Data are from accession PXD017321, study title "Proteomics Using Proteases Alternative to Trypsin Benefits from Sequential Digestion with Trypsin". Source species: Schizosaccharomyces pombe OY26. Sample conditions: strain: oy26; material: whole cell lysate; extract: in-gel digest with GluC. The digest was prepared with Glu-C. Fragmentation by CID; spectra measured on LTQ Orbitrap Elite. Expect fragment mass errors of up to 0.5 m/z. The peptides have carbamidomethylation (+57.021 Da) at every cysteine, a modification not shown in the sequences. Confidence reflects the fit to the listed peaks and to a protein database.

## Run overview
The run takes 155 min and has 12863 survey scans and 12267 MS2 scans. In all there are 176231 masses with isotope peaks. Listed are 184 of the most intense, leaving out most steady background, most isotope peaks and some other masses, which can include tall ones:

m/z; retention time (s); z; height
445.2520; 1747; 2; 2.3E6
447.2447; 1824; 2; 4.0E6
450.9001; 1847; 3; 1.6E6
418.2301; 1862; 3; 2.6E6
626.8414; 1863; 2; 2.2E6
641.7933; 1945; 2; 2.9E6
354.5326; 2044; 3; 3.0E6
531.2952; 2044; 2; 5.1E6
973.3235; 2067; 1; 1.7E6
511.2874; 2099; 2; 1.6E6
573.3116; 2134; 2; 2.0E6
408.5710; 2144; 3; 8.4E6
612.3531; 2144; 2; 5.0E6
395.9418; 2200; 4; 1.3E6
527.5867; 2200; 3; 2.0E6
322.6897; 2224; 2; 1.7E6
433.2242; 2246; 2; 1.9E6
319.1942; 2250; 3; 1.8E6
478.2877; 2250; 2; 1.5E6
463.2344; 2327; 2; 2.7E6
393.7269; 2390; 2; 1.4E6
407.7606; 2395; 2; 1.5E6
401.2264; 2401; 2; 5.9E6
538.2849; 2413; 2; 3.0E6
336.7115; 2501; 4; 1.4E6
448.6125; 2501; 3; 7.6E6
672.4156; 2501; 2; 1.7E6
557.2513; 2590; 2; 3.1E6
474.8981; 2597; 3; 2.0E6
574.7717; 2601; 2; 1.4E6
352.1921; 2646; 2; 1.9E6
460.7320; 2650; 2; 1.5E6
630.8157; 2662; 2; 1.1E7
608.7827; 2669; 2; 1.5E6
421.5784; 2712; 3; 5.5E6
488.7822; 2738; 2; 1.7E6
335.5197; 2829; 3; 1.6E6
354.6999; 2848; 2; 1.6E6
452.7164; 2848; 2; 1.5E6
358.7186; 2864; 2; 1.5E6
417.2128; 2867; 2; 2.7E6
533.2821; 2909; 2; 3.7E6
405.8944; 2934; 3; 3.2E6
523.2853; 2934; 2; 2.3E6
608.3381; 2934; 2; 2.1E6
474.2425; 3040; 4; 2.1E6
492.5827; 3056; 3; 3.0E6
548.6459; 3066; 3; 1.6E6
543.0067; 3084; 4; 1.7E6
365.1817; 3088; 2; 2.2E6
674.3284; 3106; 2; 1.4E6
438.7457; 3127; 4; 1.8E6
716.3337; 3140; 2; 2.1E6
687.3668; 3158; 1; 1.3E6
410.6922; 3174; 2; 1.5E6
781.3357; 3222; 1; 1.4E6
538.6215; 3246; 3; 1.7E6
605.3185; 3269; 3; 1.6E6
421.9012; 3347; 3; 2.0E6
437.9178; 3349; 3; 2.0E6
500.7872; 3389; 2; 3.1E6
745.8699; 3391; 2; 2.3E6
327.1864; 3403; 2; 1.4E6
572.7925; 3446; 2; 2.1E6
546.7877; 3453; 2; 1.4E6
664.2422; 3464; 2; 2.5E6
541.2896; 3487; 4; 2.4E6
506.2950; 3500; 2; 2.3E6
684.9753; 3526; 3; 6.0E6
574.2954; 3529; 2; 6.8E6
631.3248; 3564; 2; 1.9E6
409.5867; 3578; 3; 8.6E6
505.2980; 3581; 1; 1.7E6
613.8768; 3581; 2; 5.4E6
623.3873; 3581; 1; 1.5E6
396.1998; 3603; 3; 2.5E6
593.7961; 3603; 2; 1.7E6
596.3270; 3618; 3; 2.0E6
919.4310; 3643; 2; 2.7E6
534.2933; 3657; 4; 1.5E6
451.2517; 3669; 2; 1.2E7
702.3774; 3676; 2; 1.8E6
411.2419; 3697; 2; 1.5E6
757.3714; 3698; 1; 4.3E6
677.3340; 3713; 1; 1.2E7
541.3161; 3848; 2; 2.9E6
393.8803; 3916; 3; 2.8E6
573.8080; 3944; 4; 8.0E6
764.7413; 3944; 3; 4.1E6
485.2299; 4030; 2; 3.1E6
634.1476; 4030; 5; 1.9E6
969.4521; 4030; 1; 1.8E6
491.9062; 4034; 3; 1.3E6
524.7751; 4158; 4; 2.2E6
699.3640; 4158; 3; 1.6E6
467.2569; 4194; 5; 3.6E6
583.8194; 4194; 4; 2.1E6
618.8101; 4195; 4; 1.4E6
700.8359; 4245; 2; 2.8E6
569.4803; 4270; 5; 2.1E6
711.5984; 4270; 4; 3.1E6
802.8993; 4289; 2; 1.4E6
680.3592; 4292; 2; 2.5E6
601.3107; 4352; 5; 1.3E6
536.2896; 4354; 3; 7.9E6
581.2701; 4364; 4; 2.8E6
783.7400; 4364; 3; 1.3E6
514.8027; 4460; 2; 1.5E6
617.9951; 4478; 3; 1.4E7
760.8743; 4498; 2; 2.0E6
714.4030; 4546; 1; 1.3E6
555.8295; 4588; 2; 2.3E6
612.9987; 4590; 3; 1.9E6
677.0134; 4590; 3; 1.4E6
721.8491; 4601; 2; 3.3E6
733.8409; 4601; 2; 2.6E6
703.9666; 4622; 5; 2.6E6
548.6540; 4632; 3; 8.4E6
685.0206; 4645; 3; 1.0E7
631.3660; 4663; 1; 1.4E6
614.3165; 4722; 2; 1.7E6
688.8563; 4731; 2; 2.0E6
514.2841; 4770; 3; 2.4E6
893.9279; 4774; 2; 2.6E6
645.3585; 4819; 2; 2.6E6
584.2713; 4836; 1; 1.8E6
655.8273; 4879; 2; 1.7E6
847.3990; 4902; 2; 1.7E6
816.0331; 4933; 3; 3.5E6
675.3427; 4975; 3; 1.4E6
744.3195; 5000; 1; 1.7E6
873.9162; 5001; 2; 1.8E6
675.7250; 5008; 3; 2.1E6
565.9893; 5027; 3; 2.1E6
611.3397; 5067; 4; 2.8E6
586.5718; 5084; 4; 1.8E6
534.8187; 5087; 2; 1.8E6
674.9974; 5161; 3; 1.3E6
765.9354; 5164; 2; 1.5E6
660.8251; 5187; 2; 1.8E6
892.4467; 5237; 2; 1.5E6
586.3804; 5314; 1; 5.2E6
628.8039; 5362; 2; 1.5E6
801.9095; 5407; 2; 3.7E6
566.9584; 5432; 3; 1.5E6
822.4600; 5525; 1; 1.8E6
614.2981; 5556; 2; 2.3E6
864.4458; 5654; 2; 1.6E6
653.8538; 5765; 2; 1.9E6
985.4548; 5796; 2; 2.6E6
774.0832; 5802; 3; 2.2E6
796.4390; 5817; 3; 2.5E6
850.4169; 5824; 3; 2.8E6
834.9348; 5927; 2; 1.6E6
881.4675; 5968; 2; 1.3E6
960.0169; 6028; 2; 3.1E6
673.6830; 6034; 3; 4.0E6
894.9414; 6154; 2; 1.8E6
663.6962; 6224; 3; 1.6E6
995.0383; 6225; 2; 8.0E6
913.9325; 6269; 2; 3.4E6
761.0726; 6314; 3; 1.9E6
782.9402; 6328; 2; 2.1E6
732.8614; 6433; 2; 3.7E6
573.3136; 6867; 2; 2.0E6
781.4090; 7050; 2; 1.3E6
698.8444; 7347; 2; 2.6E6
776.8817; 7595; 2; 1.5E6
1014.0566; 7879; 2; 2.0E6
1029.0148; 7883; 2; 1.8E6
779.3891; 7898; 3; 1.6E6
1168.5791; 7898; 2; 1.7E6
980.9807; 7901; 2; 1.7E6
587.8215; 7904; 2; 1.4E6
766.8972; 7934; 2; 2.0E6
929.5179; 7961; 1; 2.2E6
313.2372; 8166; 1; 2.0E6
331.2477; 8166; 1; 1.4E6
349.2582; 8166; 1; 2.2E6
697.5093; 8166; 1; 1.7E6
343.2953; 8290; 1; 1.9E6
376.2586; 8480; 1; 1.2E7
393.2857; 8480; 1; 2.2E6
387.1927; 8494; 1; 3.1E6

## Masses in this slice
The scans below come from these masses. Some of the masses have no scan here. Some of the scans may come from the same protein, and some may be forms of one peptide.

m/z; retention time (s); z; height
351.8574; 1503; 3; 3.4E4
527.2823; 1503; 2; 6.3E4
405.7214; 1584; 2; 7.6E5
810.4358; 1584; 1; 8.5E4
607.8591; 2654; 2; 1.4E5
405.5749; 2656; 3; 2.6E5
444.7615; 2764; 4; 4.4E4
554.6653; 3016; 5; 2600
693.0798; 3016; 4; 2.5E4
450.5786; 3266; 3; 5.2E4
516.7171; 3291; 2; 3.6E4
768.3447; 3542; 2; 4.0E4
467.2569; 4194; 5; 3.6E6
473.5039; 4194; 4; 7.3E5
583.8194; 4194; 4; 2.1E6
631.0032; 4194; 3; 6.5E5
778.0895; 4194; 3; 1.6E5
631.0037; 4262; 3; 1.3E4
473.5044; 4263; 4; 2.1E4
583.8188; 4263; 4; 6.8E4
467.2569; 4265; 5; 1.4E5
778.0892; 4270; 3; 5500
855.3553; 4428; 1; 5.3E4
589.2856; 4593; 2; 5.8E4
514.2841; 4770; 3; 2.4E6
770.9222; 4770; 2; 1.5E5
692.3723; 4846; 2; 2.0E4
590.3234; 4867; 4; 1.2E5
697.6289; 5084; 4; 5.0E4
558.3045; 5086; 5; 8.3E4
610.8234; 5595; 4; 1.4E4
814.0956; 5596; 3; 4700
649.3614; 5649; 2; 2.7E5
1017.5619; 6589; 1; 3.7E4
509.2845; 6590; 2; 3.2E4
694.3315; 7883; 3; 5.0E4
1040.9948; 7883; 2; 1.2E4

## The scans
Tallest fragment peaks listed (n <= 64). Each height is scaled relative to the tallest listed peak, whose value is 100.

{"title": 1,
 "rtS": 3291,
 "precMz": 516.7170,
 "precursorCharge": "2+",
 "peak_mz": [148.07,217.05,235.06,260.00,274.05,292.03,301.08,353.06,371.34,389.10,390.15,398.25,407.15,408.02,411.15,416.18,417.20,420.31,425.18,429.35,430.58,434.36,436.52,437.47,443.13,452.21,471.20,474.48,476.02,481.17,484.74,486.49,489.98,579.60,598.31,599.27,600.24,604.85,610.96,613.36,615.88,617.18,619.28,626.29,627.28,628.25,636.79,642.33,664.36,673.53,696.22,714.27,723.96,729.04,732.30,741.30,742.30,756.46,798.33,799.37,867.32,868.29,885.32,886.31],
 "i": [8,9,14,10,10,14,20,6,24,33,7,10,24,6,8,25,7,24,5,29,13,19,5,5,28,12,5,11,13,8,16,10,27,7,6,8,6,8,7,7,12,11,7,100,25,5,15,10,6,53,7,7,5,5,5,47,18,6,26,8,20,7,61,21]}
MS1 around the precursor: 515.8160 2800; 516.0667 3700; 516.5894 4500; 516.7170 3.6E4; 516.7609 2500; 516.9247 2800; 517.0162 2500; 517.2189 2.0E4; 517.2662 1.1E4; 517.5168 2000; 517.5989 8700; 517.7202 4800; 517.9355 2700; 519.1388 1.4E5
Peak assignments: y1 (148.07), y2-H2O (217.05), y2 (235.06), y3-H2O (274.05), y3 (292.03), b2 (301.08), b6^2 (371.34), y4-H2O (389.10), y4-H2O isotope (390.15), y4 (407.15), y4 isotope (408.02), b3 (416.18), b3 isotope (417.20), b8^2 (443.13), a5 (598.31), y6-H2O (599.27), y6 (617.18), b5 (626.29), b5 isotope (627.28), y7-H2O (714.27), y7 (732.30), b6 (741.30), b6 isotope (742.30), b7 (798.33), b7 isotope (799.37), b8-H2O (867.32), b8-H2O isotope (868.29), b8 (885.32), b8 isotope (886.31)
Rank 1: YHDPIDGSE
Confidence in the match: 0.99

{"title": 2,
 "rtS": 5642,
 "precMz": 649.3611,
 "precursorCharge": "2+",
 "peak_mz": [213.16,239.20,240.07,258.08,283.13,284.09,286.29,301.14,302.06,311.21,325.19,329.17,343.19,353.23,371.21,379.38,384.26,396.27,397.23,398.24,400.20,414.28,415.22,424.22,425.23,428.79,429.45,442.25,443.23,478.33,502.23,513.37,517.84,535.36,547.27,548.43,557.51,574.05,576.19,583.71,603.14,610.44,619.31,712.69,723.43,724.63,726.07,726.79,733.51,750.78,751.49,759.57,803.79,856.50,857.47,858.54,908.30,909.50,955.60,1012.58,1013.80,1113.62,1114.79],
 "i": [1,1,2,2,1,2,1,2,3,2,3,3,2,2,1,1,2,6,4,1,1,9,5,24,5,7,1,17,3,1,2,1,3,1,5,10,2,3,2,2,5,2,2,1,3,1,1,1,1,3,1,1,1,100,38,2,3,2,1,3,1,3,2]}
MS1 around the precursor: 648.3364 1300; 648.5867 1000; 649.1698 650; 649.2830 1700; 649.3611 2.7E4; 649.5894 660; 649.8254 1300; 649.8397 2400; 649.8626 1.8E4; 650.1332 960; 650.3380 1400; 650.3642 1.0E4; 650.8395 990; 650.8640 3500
Peak assignments: a3 (258.08), b4-H2O (325.19), a5 (414.28), b5-H2O (424.22), y7^2 (428.79), b5 (442.25), b5 isotope (443.23), y4 (547.27), y10-H2O^2 (548.43), y10^2 (557.51), a8 (723.43), y7 (856.50), y7 isotope (857.47), y9 (1012.58), y10 (1113.62), y10 isotope (1114.79)
Rank 1: LATGVPIVYHLD
Confidence in the match: 0.99

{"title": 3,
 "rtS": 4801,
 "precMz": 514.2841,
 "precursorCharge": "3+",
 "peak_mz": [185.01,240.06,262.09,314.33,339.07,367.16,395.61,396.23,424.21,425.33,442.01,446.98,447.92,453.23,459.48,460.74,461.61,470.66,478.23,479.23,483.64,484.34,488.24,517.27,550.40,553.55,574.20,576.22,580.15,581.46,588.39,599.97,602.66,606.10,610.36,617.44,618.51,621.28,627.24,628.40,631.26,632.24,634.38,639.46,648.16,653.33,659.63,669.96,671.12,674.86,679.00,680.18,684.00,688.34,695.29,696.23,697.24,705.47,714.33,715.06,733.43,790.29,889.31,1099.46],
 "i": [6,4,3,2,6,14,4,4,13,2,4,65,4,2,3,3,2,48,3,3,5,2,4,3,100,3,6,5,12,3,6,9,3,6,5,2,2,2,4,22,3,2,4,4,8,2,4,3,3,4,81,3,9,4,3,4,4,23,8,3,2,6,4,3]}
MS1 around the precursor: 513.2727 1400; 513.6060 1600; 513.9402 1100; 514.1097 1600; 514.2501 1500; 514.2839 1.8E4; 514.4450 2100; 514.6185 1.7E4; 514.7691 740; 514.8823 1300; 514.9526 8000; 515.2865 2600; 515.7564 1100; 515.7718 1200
Against scan 2, this peptide measures about 243.12 Da heavier. Moved by the same mass, divided by the ion's charge: that scan's y4 to 790.29 (y6 here), y7 to 1099.46 (y9 here), y7^2 to 550.40 (y9^2 here), y10^2 to 679.00 (y12^2 here).
Peak assignments: b2 (185.01), y2 (262.09), b8-H2O^2 or y9^3 (367.16), b5-H2O (424.21), b5-H2O isotope (425.33), y12-H2O^3 (446.98), y9^2 (550.40), y10^2 (599.97), y5 (627.24), y11^2 (628.40), y12^2 (679.00), y13-H2O^2 (705.47), y13^2 (714.33), y6 (790.29), y7 (889.31), y9 (1099.46)
Rank 1: LATGVPIVYHLDKD
Confidence in the match: 0.99

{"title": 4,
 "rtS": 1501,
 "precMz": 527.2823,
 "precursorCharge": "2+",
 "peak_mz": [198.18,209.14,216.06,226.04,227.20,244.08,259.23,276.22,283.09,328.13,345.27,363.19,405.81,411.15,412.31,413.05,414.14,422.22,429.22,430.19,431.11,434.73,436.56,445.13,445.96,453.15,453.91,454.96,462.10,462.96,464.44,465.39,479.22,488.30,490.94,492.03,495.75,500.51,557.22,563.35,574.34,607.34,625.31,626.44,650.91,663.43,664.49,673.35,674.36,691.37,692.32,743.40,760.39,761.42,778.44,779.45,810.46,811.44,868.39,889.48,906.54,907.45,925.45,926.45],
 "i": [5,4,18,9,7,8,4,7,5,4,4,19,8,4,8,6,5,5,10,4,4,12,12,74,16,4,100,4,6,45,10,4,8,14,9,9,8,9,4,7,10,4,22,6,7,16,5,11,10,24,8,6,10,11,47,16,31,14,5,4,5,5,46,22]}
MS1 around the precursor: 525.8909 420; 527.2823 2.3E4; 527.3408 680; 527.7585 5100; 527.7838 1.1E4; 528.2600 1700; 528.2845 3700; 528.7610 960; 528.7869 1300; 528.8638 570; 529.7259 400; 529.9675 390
Peak assignments: a2 (216.06), b2-H2O (226.04), b2 (244.08), y2 (276.22), b3-H2O (283.09), y3-H2O (345.27), y3 (363.19), y7^2 (405.81), b4-H2O (411.15), b4 (429.22), b4 isotope (430.19), b8^2 (453.91), b5-H2O (574.34), y5-H2O (607.34), y5 (625.31), y5 isotope (626.44), b6-H2O (673.35), b6 (691.37), b6 isotope (692.32), b7-H2O (760.39), b7-NH3 (761.42), b7 (778.44), b7 isotope (779.45), y7 (810.46), y7 isotope (811.44), b8-NH3 (889.48), b8 (906.54), y8 (925.45), y8 isotope (926.45)
Rank 1: KDGKYVSKE
Confidence in the match: 0.99

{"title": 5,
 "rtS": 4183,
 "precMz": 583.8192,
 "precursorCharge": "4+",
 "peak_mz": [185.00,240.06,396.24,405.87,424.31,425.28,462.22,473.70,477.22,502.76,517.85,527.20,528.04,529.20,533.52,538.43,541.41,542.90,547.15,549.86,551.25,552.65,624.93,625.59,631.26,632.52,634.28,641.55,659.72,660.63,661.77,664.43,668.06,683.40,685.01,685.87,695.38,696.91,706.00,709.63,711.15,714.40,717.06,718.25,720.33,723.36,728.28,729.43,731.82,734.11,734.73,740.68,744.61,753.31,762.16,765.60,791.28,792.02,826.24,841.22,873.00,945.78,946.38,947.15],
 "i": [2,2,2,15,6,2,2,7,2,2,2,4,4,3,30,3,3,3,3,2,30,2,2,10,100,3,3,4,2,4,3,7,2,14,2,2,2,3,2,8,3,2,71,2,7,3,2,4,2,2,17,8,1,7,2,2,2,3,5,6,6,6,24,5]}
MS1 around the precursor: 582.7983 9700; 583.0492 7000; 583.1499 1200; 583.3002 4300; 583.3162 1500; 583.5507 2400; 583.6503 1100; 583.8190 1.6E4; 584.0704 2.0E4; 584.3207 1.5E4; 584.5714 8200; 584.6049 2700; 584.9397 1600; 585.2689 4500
Peak assignments: y7^2 (405.87), b5-H2O (424.31), b5-H2O isotope (425.28), y5 or y16-NH3^3 (625.59), y16^3 (631.26), y11^2 (641.55), y18^3 (683.40), y19^3 (717.06), y20-H2O^3 or y20-NH3^3 (734.73), y16^2 (946.38)
Rank 1: LATGVPIVYHLDKDGKYVSKE
Confidence in the match: 0.99

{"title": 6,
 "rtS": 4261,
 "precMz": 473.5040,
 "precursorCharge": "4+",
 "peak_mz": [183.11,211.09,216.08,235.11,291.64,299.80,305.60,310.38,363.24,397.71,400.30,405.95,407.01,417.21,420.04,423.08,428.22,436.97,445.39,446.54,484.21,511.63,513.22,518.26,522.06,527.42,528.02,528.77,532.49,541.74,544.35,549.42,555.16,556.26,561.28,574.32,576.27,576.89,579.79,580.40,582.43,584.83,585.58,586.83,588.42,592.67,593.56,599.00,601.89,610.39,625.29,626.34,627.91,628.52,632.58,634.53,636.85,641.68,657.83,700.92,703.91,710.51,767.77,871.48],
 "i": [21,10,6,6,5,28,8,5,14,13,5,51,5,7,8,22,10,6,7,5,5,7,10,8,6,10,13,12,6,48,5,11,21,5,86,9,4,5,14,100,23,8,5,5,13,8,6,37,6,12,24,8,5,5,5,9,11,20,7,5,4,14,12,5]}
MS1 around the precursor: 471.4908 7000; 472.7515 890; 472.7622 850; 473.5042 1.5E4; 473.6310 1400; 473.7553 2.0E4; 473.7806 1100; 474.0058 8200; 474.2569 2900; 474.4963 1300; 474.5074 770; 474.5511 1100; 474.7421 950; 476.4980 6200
Compared with scan 4, the neutral mass is about 837.44 Da heavier. The peaks in common include that scan's y3, y5 and y7^2.
Peak assignments: a2 (183.11), b2 (211.09), b3 (310.38), y3 (363.24), y7^2 (405.95), b11^3 (423.08), y11^3 (428.22), y9^2 (527.42), b9^2 (541.74), a5 or b15^3 (582.43), y10^2 (584.83), y15^3 (599.00), b5 (610.39), y5 (625.29), y5 isotope (626.34), y11^2 (641.68)
Rank 1: PIVYHLDKDGKYVSKE
Confidence in the match: 0.99

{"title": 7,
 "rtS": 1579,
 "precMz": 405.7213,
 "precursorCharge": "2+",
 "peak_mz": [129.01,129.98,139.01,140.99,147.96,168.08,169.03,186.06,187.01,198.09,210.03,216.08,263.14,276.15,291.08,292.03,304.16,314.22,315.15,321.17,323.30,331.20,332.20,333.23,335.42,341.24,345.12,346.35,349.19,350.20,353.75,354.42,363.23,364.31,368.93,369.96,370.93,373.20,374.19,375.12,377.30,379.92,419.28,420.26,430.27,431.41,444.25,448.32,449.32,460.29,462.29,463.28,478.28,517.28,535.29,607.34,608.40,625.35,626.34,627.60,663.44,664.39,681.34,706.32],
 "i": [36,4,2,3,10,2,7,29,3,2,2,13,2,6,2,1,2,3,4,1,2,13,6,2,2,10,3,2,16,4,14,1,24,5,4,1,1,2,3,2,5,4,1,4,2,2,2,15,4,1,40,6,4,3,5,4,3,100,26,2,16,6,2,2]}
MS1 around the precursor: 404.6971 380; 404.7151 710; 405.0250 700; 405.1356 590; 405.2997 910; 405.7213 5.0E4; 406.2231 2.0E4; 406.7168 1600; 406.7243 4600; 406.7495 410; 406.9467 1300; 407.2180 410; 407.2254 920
Against scan 4, the neutral mass is about 243.12 Da lighter. The peaks in common include that scan's y2, y3 and y5. Moved by the same mass: scan 4's b4 to 186.06 (b2 here), b6 to 448.32 (b4 here), b7 to 535.29 (b5 here), b8 to 663.44 (b6 here).
Peak assignments: y1 (147.96), b2-NH3 (169.03), b2 (186.06), y2 (276.15), b3-H2O (331.20), y3-H2O (345.12), b3 (349.19), b3 isotope (350.20), y3 (363.23), y3 isotope (364.31), y6^2 (377.30), a4 (420.26), y4-H2O (444.25), b4 (448.32), b4 isotope (449.32), y4 (462.29), y4 isotope (463.28), b5-H2O (517.28), b5 (535.29), y5-H2O (607.34), y5 (625.35), y5 isotope (626.34), b6 (663.44), b6 isotope (664.39)
Rank 1: GKYVSKE
Confidence in the match: 0.99

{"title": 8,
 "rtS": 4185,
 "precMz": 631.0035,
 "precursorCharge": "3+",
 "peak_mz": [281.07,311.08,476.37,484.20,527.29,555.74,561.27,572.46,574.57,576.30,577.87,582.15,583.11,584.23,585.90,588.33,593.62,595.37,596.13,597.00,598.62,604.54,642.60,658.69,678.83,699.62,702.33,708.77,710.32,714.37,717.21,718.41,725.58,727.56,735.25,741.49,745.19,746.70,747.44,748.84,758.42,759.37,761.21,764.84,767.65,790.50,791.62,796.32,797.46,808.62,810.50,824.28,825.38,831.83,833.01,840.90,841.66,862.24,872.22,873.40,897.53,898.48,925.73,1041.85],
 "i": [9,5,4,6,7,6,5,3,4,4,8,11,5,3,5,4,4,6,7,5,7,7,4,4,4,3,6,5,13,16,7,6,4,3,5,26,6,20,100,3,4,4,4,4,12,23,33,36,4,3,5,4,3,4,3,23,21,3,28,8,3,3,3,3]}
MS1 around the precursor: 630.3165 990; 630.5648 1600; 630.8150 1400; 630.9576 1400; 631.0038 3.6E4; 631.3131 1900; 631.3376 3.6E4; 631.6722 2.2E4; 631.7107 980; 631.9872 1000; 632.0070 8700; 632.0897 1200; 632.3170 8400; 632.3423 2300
Peak assignments: y9^2 (527.29), b15^3 (582.15), y12^2 (710.32), y13^2 (791.62), b14^2 (808.62), y14^2 (840.90), y15^2 (897.53)
Rank 1: PIVYHLDKDGKYVSKE
Confidence in the match: 0.99

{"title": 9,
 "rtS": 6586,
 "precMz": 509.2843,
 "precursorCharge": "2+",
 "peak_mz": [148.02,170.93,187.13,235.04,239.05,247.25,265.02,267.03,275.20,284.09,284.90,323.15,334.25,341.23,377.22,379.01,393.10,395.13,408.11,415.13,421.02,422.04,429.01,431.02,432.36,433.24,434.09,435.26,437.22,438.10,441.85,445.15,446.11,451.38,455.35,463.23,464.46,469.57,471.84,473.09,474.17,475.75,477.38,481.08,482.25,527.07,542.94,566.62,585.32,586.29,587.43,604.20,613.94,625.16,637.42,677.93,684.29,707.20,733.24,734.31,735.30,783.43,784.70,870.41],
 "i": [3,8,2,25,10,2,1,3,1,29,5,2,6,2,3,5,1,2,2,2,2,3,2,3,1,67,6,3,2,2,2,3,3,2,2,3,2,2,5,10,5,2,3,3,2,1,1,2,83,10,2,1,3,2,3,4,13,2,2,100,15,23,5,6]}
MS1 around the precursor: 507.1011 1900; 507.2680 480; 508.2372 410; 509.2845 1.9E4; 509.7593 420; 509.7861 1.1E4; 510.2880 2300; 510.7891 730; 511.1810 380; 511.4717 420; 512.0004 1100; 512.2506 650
Peak assignments: y1 (148.02), b2 (170.93), y2 (235.04), b3 (284.09), y3 (334.25), y4-H2O (415.13), y4 (433.24), y4 isotope (434.09), b5 (438.10), b6 (585.32), b6 isotope (586.29), b7 (684.29), y7 (734.31), y7 isotope (735.30), b8 (783.43), b9 (870.41)
Rank 1: AVLPGFVVSE
Confidence in the match: 0.99

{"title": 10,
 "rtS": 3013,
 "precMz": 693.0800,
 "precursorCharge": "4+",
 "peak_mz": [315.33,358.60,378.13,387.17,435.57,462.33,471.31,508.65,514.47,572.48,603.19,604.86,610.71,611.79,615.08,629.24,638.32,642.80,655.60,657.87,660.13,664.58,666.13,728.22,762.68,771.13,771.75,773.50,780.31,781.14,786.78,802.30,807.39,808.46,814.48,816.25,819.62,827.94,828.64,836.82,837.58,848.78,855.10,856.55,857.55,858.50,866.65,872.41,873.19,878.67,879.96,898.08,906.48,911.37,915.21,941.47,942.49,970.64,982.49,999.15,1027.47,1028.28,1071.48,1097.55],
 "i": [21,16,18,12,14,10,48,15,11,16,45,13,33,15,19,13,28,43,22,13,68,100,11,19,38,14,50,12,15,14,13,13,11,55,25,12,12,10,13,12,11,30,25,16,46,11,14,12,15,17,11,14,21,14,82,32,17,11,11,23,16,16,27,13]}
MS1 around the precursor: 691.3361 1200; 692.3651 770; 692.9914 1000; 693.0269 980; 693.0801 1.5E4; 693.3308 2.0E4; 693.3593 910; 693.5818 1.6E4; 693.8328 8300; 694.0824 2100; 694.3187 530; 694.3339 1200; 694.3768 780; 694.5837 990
Peak assignments: b6^2 (315.33), b8^2 (387.17), b10^2 (471.31), y17^3 (610.71), b6 (629.24), b8 (773.50), b16^2 (780.31), y7-H2O (807.39), b17^2 (836.82), y16^2 (866.65), y17^2 (915.21), b10 (941.47), b10 isotope (942.49), y19^2 (999.15), y20^2 (1027.47), y10 (1097.55)
Rank 1: HAVSPHSGPAPPSYSSLASNDNKHQSP
Confidence in the match: 0.99

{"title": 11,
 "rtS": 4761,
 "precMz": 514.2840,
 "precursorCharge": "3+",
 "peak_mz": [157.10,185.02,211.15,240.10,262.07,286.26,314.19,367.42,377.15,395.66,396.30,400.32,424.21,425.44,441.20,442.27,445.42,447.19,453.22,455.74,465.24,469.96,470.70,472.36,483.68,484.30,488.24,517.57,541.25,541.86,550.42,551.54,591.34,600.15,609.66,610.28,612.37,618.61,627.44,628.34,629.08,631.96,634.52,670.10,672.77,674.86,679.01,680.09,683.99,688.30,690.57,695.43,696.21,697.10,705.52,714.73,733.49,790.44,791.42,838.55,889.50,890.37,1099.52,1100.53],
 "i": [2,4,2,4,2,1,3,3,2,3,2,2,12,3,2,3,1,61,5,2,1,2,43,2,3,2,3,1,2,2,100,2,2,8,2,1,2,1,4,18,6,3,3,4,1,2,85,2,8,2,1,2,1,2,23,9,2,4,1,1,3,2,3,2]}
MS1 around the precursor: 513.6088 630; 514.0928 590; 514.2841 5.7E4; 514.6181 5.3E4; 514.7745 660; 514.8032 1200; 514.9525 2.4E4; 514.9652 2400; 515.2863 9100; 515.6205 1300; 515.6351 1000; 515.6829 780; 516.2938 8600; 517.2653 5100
Same precursor as scan 3. Recurring here: that scan's y6, y7, y9, y9^2, y10^2, y11^2, y12^2 and y13^2.
Peak assignments: b2 (185.02), y2 (262.07), y5^2 (314.19), y6^2 (395.66), b5-H2O (424.21), b5 (442.27), y12-H2O^3 (447.19), y9^2 (550.42), y10^2 (600.15), y5 (627.44), y11^2 (628.34), b7-H2O (634.52), y12^2 (679.01), b13-H2O^2 (695.43), y13-H2O^2 (705.52), y13^2 (714.73), y6 (790.44), y6 isotope (791.42), y7 (889.50), y7 isotope (890.37), y9 (1099.52), y9 isotope (1100.53)
Rank 1: LATGVPIVYHLDKD
Confidence in the match: 0.99

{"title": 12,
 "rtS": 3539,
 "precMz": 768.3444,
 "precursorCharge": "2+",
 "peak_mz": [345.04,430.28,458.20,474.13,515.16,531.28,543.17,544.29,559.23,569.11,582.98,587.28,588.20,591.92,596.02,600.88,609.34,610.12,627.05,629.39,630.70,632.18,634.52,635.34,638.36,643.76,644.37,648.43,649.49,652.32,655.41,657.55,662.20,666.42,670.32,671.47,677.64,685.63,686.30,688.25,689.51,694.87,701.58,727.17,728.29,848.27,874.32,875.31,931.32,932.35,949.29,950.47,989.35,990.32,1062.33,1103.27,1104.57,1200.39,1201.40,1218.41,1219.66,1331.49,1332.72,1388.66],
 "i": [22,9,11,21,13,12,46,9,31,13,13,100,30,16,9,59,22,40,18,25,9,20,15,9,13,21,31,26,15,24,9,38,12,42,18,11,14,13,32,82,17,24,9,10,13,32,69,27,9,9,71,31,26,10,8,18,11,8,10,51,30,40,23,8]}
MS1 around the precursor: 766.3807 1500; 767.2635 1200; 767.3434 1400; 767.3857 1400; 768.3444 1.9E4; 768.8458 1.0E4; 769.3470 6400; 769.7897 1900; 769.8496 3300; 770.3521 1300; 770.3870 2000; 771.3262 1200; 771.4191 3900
Peak assignments: a3 (345.04), b4 (474.13), a5 (559.23), b5-H2O (569.11), b5 (587.28), b5 isotope (588.20), y6 (662.20), b12^2 (666.42), b6-H2O (670.32), b6 (688.25), b13^2 (694.87), b7-NH3 (728.29), y8 (848.27), b8 (874.32), b8 isotope (875.31), y9-H2O (931.32), y9 (949.29), y9 isotope (950.47), b9 (989.35), b9 isotope (990.32), y10 (1062.33), b10 (1103.27), b11-H2O (1200.39), b11-NH3 (1201.40), b11 (1218.41), b12 (1331.49), b13 (1388.66)
Rank 1: SRETITGEDNDLGE
Confidence in the match: 0.99

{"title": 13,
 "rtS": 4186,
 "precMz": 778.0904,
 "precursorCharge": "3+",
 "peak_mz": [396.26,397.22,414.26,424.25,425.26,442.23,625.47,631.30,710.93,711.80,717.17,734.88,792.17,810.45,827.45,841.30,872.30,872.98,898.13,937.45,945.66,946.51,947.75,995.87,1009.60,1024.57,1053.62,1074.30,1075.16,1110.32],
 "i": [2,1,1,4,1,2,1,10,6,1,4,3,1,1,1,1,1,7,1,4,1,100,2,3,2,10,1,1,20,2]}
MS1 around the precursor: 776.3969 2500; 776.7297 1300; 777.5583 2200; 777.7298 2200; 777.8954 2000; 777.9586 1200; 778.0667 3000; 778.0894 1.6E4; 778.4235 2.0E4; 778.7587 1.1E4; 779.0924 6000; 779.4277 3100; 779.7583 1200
Peak assignments: b5-H2O (424.25), b5-H2O isotope (425.26), y16^3 or b12-H2O^2 (631.30), y17^2 (995.87), y20^2 (1110.32)
Rank 1: LATGVPIVYHLDKDGKYVSKE
Confidence in the match: 0.90

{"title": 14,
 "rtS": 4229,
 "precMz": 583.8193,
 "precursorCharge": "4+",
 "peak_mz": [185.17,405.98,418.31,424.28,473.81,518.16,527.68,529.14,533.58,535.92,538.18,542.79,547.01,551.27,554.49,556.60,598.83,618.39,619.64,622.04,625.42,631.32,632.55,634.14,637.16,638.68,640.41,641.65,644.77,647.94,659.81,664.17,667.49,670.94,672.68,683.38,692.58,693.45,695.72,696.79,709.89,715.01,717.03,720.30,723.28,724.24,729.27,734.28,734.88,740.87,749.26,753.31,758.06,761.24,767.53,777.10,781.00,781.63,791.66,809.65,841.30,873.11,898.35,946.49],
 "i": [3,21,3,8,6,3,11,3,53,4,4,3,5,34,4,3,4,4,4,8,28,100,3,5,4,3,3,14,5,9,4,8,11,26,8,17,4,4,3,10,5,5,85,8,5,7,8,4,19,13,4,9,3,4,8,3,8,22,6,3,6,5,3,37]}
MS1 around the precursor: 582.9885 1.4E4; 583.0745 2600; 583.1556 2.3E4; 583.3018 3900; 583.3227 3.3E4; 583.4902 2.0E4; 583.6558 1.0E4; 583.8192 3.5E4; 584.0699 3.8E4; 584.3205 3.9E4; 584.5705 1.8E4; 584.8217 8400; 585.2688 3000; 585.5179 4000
Same precursor as scan 5. The peaks in common include that scan's y7^2, y11^2, y16^2, y18^3 and y19^3.
Peak assignments: b2 (185.17), y7^2 (405.98), b5-H2O (424.28), b15^3 or y9^2 (527.68), y5 (625.42), y16^3 or b12-H2O^2 (631.32), b12^2 (640.41), y11^2 (641.65), y18^3 (683.38), y12^2 (709.89), y19^3 (717.03), y6 (753.31), b15-H2O^2 (781.63), y16^2 (946.49)
Rank 1: LATGVPIVYHLDKDGKYVSKE
Confidence in the match: 0.99

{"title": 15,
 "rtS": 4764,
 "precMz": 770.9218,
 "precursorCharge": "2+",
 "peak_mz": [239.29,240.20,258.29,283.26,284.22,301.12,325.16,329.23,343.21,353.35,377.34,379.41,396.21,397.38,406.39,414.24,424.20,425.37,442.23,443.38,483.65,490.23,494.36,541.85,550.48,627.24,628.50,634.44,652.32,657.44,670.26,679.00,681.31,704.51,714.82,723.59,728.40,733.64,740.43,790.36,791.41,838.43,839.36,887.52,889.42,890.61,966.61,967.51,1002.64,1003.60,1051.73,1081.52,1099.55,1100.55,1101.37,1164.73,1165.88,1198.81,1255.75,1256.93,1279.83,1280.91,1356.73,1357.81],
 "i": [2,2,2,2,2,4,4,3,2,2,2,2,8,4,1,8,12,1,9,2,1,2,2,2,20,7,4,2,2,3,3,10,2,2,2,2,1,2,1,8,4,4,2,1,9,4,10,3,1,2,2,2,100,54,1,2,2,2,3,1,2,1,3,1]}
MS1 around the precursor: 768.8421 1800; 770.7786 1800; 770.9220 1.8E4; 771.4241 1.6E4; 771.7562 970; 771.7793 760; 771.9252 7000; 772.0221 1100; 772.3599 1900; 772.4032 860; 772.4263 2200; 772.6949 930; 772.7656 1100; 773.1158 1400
The same neutral mass as scan 11, in a different charge state and at about the same time. The peaks in common include that scan's b5, y5, y6, y7, y9, y9^2, y11^2 and y12^2.
Peak assignments: b4-H2O (325.16), b4 (343.21), a5 (414.24), b5-H2O (424.20), b5-H2O isotope (425.37), b5 (442.23), b5 isotope (443.38), y4 (490.23), y9^2 (550.48), y5 (627.24), y11^2 (628.50), b7-H2O (634.44), y12^2 (679.00), y6 (790.36), y6 isotope (791.41), y7 (889.42), y7 isotope (890.61), b10 (1051.73), y9-H2O (1081.52), y9 (1099.55), y9 isotope (1100.55), y11 (1255.75), y11 isotope (1256.93), y12 (1356.73), y12 isotope (1357.81)
Rank 1: LATGVPIVYHLDKD
Confidence in the match: 0.99

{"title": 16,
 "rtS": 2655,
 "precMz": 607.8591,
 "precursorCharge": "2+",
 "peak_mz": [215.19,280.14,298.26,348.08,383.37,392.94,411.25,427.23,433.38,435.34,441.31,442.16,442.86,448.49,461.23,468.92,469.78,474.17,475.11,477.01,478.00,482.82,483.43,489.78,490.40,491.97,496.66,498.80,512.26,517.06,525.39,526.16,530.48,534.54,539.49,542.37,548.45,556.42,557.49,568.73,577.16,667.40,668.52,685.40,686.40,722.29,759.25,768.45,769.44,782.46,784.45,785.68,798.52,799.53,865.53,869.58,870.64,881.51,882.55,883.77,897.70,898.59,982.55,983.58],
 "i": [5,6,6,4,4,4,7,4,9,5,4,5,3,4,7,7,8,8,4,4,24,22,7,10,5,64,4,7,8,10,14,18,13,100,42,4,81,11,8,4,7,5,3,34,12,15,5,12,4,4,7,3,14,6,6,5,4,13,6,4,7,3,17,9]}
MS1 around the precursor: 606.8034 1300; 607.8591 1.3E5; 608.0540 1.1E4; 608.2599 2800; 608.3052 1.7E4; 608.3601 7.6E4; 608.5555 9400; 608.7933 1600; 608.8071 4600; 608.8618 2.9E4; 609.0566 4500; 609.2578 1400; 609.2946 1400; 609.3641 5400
Peak assignments: b4-NH3 (411.25), y4 (433.38), b9^2 or y9-H2O^2 (491.97), y5 (530.48), b10-H2O^2 or b5-NH3 (539.49), b10^2 (548.45), b5 (556.42), b6-H2O (667.40), b6 (685.40), b6 isotope (686.40), b7 (782.46), b8-H2O (865.53), b9 (982.55), b9 isotope (983.58)
Rank 1: LTGRKEPTVIT
Confidence in the match: 0.98

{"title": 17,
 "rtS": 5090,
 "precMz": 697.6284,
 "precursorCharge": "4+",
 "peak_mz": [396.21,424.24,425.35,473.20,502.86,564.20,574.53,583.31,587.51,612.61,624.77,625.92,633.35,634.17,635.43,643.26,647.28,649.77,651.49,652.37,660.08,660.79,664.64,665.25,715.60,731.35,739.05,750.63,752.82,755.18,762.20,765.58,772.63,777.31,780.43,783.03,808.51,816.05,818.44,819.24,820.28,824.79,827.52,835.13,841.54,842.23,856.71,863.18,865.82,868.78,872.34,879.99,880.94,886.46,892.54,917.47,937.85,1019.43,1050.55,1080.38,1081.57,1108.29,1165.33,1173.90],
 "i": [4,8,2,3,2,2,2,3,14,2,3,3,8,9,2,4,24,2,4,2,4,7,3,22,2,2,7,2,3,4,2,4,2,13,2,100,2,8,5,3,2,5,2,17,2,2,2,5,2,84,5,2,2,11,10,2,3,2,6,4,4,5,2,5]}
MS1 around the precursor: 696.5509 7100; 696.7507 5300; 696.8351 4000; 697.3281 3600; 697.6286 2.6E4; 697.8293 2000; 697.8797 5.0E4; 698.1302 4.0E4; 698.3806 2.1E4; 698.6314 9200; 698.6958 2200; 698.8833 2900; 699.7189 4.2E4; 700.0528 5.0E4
Relative to scan 5, this peptide measures about 455.24 Da heavier. Moved by the same mass, divided by the ion's charge: that scan's y7^2 to 633.35 (y11^2 here), y16^3 to 783.03 (y20^3 here), y18^3 to 835.13 (y22^3 here).
Peak assignments: b5-H2O (424.24), b5-H2O isotope (425.35), y11^2 (633.35), y6 (731.35), y20^3 (783.03), y7 (818.44), y22^3 (835.13), y23^3 or y15^2 (868.78), y24^3 (892.54), y8 (917.47)
Rank 1: LATGVPIVYHLDKDGKYVSKELIDN
Confidence in the match: 0.99

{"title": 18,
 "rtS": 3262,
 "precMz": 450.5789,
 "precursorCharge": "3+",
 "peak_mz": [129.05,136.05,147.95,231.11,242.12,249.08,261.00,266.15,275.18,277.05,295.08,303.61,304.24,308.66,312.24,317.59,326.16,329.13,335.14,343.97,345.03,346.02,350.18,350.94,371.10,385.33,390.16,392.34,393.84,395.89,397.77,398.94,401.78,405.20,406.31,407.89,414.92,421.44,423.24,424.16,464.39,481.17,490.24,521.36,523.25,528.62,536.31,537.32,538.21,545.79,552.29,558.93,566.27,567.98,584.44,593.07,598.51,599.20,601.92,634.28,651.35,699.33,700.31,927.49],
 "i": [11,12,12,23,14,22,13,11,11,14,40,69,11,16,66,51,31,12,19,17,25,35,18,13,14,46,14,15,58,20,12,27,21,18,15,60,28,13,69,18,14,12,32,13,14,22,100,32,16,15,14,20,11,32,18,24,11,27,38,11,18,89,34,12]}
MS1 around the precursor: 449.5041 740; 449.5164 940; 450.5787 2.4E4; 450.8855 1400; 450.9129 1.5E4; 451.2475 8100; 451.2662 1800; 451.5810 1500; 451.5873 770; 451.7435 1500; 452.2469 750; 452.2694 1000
Peak assignments: imm Y (136.05), y1 (147.95), y2-H2O (277.05), y2 (295.08), b6^2 (326.16), b3-H2O (335.14), y5^2 (350.18), y3-H2O (405.20), b7^2 (407.89), y3 (423.24), y3 isotope (424.16), b8^2 (464.39), b4 (481.17), b9^2 (528.62), y4 (536.31), y4 isotope (537.32), y9^2 (567.98), b10^2 (601.92), b6 (651.35), y5 (699.33), y5 isotope (700.31), b8 (927.49)
Rank 1: SKHQGLYIKFE
Confidence in the match: 0.99

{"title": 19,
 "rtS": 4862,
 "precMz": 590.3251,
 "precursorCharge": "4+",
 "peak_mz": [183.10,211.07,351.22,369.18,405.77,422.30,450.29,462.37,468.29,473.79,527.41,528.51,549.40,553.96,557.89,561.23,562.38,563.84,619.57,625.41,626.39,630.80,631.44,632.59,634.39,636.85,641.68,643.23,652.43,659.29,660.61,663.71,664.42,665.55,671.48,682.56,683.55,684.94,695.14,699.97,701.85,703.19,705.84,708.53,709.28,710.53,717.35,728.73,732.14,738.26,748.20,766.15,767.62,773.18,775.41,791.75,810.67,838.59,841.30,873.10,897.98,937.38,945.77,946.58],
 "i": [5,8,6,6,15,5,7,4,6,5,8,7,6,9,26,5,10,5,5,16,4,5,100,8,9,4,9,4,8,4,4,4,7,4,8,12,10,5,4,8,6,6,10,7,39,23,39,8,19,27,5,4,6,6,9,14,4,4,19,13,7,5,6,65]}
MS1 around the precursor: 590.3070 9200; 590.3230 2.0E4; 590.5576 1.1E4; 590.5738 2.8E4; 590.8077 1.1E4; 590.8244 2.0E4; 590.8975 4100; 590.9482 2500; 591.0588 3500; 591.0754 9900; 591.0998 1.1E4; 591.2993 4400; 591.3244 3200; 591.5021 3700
Against scan 14, the neutral mass is about 26.02 Da heavier. The peaks in common include scan 14's y5, y7^2 and y11^2. Shifted by that mass: that scan's b2 to 211.07.
Peak assignments: a2 (183.10), b2 (211.07), b4-H2O (351.22), b4 (369.18), y7^2 (405.77), b5-H2O (450.29), y4 (462.37), b5 (468.29), y9^2 (527.41), y5 (625.41), y5 isotope (626.39), y16^3 (631.44), y11^2 (641.68), b13^2 (717.35), b14^2 (775.41), y13^2 (791.75), y14^2 (841.30)
Rank 1: (+26)-LATGVPIVYHLDKDGKYVSKE
Confidence in the match: 0.75

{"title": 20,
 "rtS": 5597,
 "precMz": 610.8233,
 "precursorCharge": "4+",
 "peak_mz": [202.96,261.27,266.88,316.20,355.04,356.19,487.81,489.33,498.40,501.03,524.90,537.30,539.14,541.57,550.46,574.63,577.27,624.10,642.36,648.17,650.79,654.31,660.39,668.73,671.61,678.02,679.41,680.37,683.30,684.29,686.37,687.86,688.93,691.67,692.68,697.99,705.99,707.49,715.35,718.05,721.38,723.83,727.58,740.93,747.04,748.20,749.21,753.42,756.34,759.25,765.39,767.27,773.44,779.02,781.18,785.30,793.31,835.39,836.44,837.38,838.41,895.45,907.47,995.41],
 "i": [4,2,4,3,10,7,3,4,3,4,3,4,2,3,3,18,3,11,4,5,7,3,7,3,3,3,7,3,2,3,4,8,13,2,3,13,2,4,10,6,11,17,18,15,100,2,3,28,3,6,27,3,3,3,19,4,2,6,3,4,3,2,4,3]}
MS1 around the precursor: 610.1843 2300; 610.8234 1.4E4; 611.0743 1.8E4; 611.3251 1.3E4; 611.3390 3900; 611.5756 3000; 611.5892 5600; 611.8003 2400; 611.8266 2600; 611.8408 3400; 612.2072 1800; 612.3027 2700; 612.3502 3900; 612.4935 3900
Peak assignments: b2 (202.96), y2 (261.27), y11^2 (574.63), y12^2 (624.10), y13^2 (687.86), y19^3 (688.93), y7-NH3 or b21-H2O^3 (721.38), y14^2 (723.83), b21^3 (727.58), y21-H2O^3 (740.93), y21^3 (747.04), b22^3 (765.39), b7 (767.27), y15^2 (781.18), y8 (835.39), y8 isotope (836.44), b9 (995.41)
Rank 1: SDSSKFDLDAQVALKPVVHAALE
Confidence in the match: 0.99

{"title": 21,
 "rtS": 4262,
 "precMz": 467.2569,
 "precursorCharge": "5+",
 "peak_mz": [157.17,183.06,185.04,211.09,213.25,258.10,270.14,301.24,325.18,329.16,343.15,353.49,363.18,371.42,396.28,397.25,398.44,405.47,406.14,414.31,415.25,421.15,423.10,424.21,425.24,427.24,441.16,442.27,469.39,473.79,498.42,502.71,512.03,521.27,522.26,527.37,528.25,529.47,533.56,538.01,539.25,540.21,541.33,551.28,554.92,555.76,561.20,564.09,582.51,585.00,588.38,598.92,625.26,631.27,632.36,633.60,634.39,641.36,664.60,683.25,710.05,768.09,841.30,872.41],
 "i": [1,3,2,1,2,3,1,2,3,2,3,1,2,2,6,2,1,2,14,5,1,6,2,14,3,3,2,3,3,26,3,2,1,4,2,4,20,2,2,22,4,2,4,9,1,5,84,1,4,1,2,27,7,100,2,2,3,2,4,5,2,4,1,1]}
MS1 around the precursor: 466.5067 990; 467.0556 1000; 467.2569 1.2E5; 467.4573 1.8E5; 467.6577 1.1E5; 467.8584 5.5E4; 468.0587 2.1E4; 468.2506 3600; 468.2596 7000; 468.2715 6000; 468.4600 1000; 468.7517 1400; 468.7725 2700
Same neutral mass as scan 14, at another charge. Recurring here: that scan's b2, y5, y7^2 and y11^2.
Peak assignments: b2 (185.04), b4-H2O (325.18), b4 (343.15), y3 (363.18), y7^2 (406.14), b5-H2O (424.21), b5-H2O isotope (425.24), b5 (442.27), y12^3 (473.79), b6-H2O (521.27), y13^3 (528.25), y14^3 (561.20), y15^3 (598.92), y5 (625.26), y16^3 or b12-H2O^2 (631.27), b7-H2O (634.39), y11^2 (641.36)
Rank 1: LATGVPIVYHLDKDGKYVSKE
Confidence in the match: 0.99

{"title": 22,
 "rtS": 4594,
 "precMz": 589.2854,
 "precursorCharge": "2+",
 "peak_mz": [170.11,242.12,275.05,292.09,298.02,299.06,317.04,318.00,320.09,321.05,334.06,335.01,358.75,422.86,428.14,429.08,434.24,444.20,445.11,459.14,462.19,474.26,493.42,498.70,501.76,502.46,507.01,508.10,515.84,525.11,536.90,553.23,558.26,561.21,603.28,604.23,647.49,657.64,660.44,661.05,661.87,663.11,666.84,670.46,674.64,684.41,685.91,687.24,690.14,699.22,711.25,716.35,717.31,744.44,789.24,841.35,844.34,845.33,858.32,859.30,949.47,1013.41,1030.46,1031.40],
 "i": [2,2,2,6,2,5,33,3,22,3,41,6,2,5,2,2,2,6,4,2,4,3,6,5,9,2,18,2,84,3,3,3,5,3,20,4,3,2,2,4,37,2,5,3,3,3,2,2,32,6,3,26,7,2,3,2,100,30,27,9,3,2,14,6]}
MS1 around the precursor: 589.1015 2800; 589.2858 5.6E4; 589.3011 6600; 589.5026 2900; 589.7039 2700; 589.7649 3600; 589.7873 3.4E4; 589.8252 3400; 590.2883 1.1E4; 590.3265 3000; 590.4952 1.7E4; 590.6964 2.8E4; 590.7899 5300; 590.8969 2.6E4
Peak assignments: a2 (292.09), y2-NH3 (317.04), b2 (320.09), y2 (334.06), y3-H2O (444.20), y3 (462.19), b4 (474.26), b8^2 (515.84), y4-NH3 (558.26), b5 (603.28), b5 isotope (604.23), y5-NH3 (687.24), b6-NH3 (699.22), b6 (716.35), b6 isotope (717.31), y7-NH3 (841.35), b7 (844.34), b7 isotope (845.33), y7 (858.32), y7 isotope (859.30), b8-NH3 (1013.41), b8 (1030.46), b8 isotope (1031.40)
Rank 1: RYPGELQWE
Confidence in the match: 0.99

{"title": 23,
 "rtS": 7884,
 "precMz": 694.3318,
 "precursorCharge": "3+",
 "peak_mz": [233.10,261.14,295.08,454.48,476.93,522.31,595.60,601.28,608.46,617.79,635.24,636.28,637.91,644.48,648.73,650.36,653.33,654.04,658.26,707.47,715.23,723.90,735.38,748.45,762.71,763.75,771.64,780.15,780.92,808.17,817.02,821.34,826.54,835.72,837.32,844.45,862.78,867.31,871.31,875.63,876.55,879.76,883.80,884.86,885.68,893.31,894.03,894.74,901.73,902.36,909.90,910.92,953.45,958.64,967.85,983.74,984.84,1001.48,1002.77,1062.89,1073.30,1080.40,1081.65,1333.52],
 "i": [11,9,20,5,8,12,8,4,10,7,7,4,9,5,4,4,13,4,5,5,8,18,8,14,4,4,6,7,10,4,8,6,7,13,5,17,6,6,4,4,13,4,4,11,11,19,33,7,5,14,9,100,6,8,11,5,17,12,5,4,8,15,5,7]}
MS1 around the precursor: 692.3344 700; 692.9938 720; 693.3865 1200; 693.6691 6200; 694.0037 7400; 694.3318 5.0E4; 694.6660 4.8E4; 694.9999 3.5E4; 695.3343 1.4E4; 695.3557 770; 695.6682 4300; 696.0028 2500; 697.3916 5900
Peak assignments: y2 (295.08), y11^2 (650.36), b6 (653.33), y7 (826.54), b15^2 (844.45), b16-H2O^2 (884.86), b16^2 (894.03), b17^2 (967.85), y17^2 (984.84)
Rank 1: LQDAKPEEKSENGNFVFE
Confidence in the match: 0.95

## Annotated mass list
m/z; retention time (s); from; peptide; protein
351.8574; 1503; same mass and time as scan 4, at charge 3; KDGKYVSKE; gpm1
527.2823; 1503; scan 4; KDGKYVSKE; gpm1
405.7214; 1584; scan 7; GKYVSKE; gpm1
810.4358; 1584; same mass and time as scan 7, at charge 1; GKYVSKE; gpm1
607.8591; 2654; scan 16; LTGRKEPTVIT; SPBC32F12.10
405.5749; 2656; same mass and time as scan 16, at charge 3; LTGRKEPTVIT; SPBC32F12.10
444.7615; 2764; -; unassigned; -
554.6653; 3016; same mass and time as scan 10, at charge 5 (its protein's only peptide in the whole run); HAVSPHSGPAPPSYSSLASNDNKHQSP; pmp31 (rests on one peptide)
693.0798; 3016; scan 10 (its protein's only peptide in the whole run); HAVSPHSGPAPPSYSSLASNDNKHQSP; pmp31 (rests on one peptide)
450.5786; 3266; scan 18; SKHQGLYIKFE; SPBC32F12.10
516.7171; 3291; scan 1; YHDPIDGSE; SPBC32F12.10
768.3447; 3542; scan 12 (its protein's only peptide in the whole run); SRETITGEDNDLGE; ost1 (rests on one peptide)
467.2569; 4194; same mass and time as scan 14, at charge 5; LATGVPIVYHLDKDGKYVSKE; gpm1
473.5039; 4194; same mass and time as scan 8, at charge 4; PIVYHLDKDGKYVSKE; gpm1
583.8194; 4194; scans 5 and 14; LATGVPIVYHLDKDGKYVSKE; gpm1
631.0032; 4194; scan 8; PIVYHLDKDGKYVSKE; gpm1
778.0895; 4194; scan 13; LATGVPIVYHLDKDGKYVSKE; gpm1
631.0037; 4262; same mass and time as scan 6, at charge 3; PIVYHLDKDGKYVSKE; gpm1
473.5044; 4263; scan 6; PIVYHLDKDGKYVSKE; gpm1
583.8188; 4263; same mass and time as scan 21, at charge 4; LATGVPIVYHLDKDGKYVSKE; gpm1
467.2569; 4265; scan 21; LATGVPIVYHLDKDGKYVSKE; gpm1
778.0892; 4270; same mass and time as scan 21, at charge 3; LATGVPIVYHLDKDGKYVSKE; gpm1
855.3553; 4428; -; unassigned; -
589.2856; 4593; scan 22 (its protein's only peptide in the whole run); RYPGELQWE; rcf2 (rests on one peptide)
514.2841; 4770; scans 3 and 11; LATGVPIVYHLDKD; gpm1
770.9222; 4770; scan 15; LATGVPIVYHLDKD; gpm1
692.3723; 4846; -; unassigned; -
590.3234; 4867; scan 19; (+26)-LATGVPIVYHLDKDGKYVSKE (uncertain); gpm1, if the peptide is right
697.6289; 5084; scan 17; LATGVPIVYHLDKDGKYVSKELIDN; gpm1
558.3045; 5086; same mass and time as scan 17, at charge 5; LATGVPIVYHLDKDGKYVSKELIDN; gpm1
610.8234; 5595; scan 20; SDSSKFDLDAQVALKPVVHAALE; SPBC32F12.10
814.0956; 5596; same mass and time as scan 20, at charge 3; SDSSKFDLDAQVALKPVVHAALE; SPBC32F12.10
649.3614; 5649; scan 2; LATGVPIVYHLD; gpm1
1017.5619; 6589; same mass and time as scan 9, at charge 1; AVLPGFVVSE; SPBC32F12.10
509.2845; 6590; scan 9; AVLPGFVVSE; SPBC32F12.10
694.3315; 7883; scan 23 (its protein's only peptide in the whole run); LQDAKPEEKSENGNFVFE; str3 (rests on one peptide)
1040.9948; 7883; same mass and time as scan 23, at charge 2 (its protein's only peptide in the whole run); LQDAKPEEKSENGNFVFE; str3 (rests on one peptide)

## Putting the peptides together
- Scans 1, 9, 16, 18 and 20: 5 peptides of Phosphoglucomutase (SPBC32F12.10, O74374). These scans cover residues 453-462, 468-487, 515-537 and 544-554 of its 554 residues.
- Scans 2, 3, 4, 5, 6, 7, 8, 11, 13, 14, 15, 17 and 21: 7 peptides of Phosphoglycerate mutase (gpm1, P36623). These scans cover residues 187-211 of its 211 residues. Scan 19 may belong here too.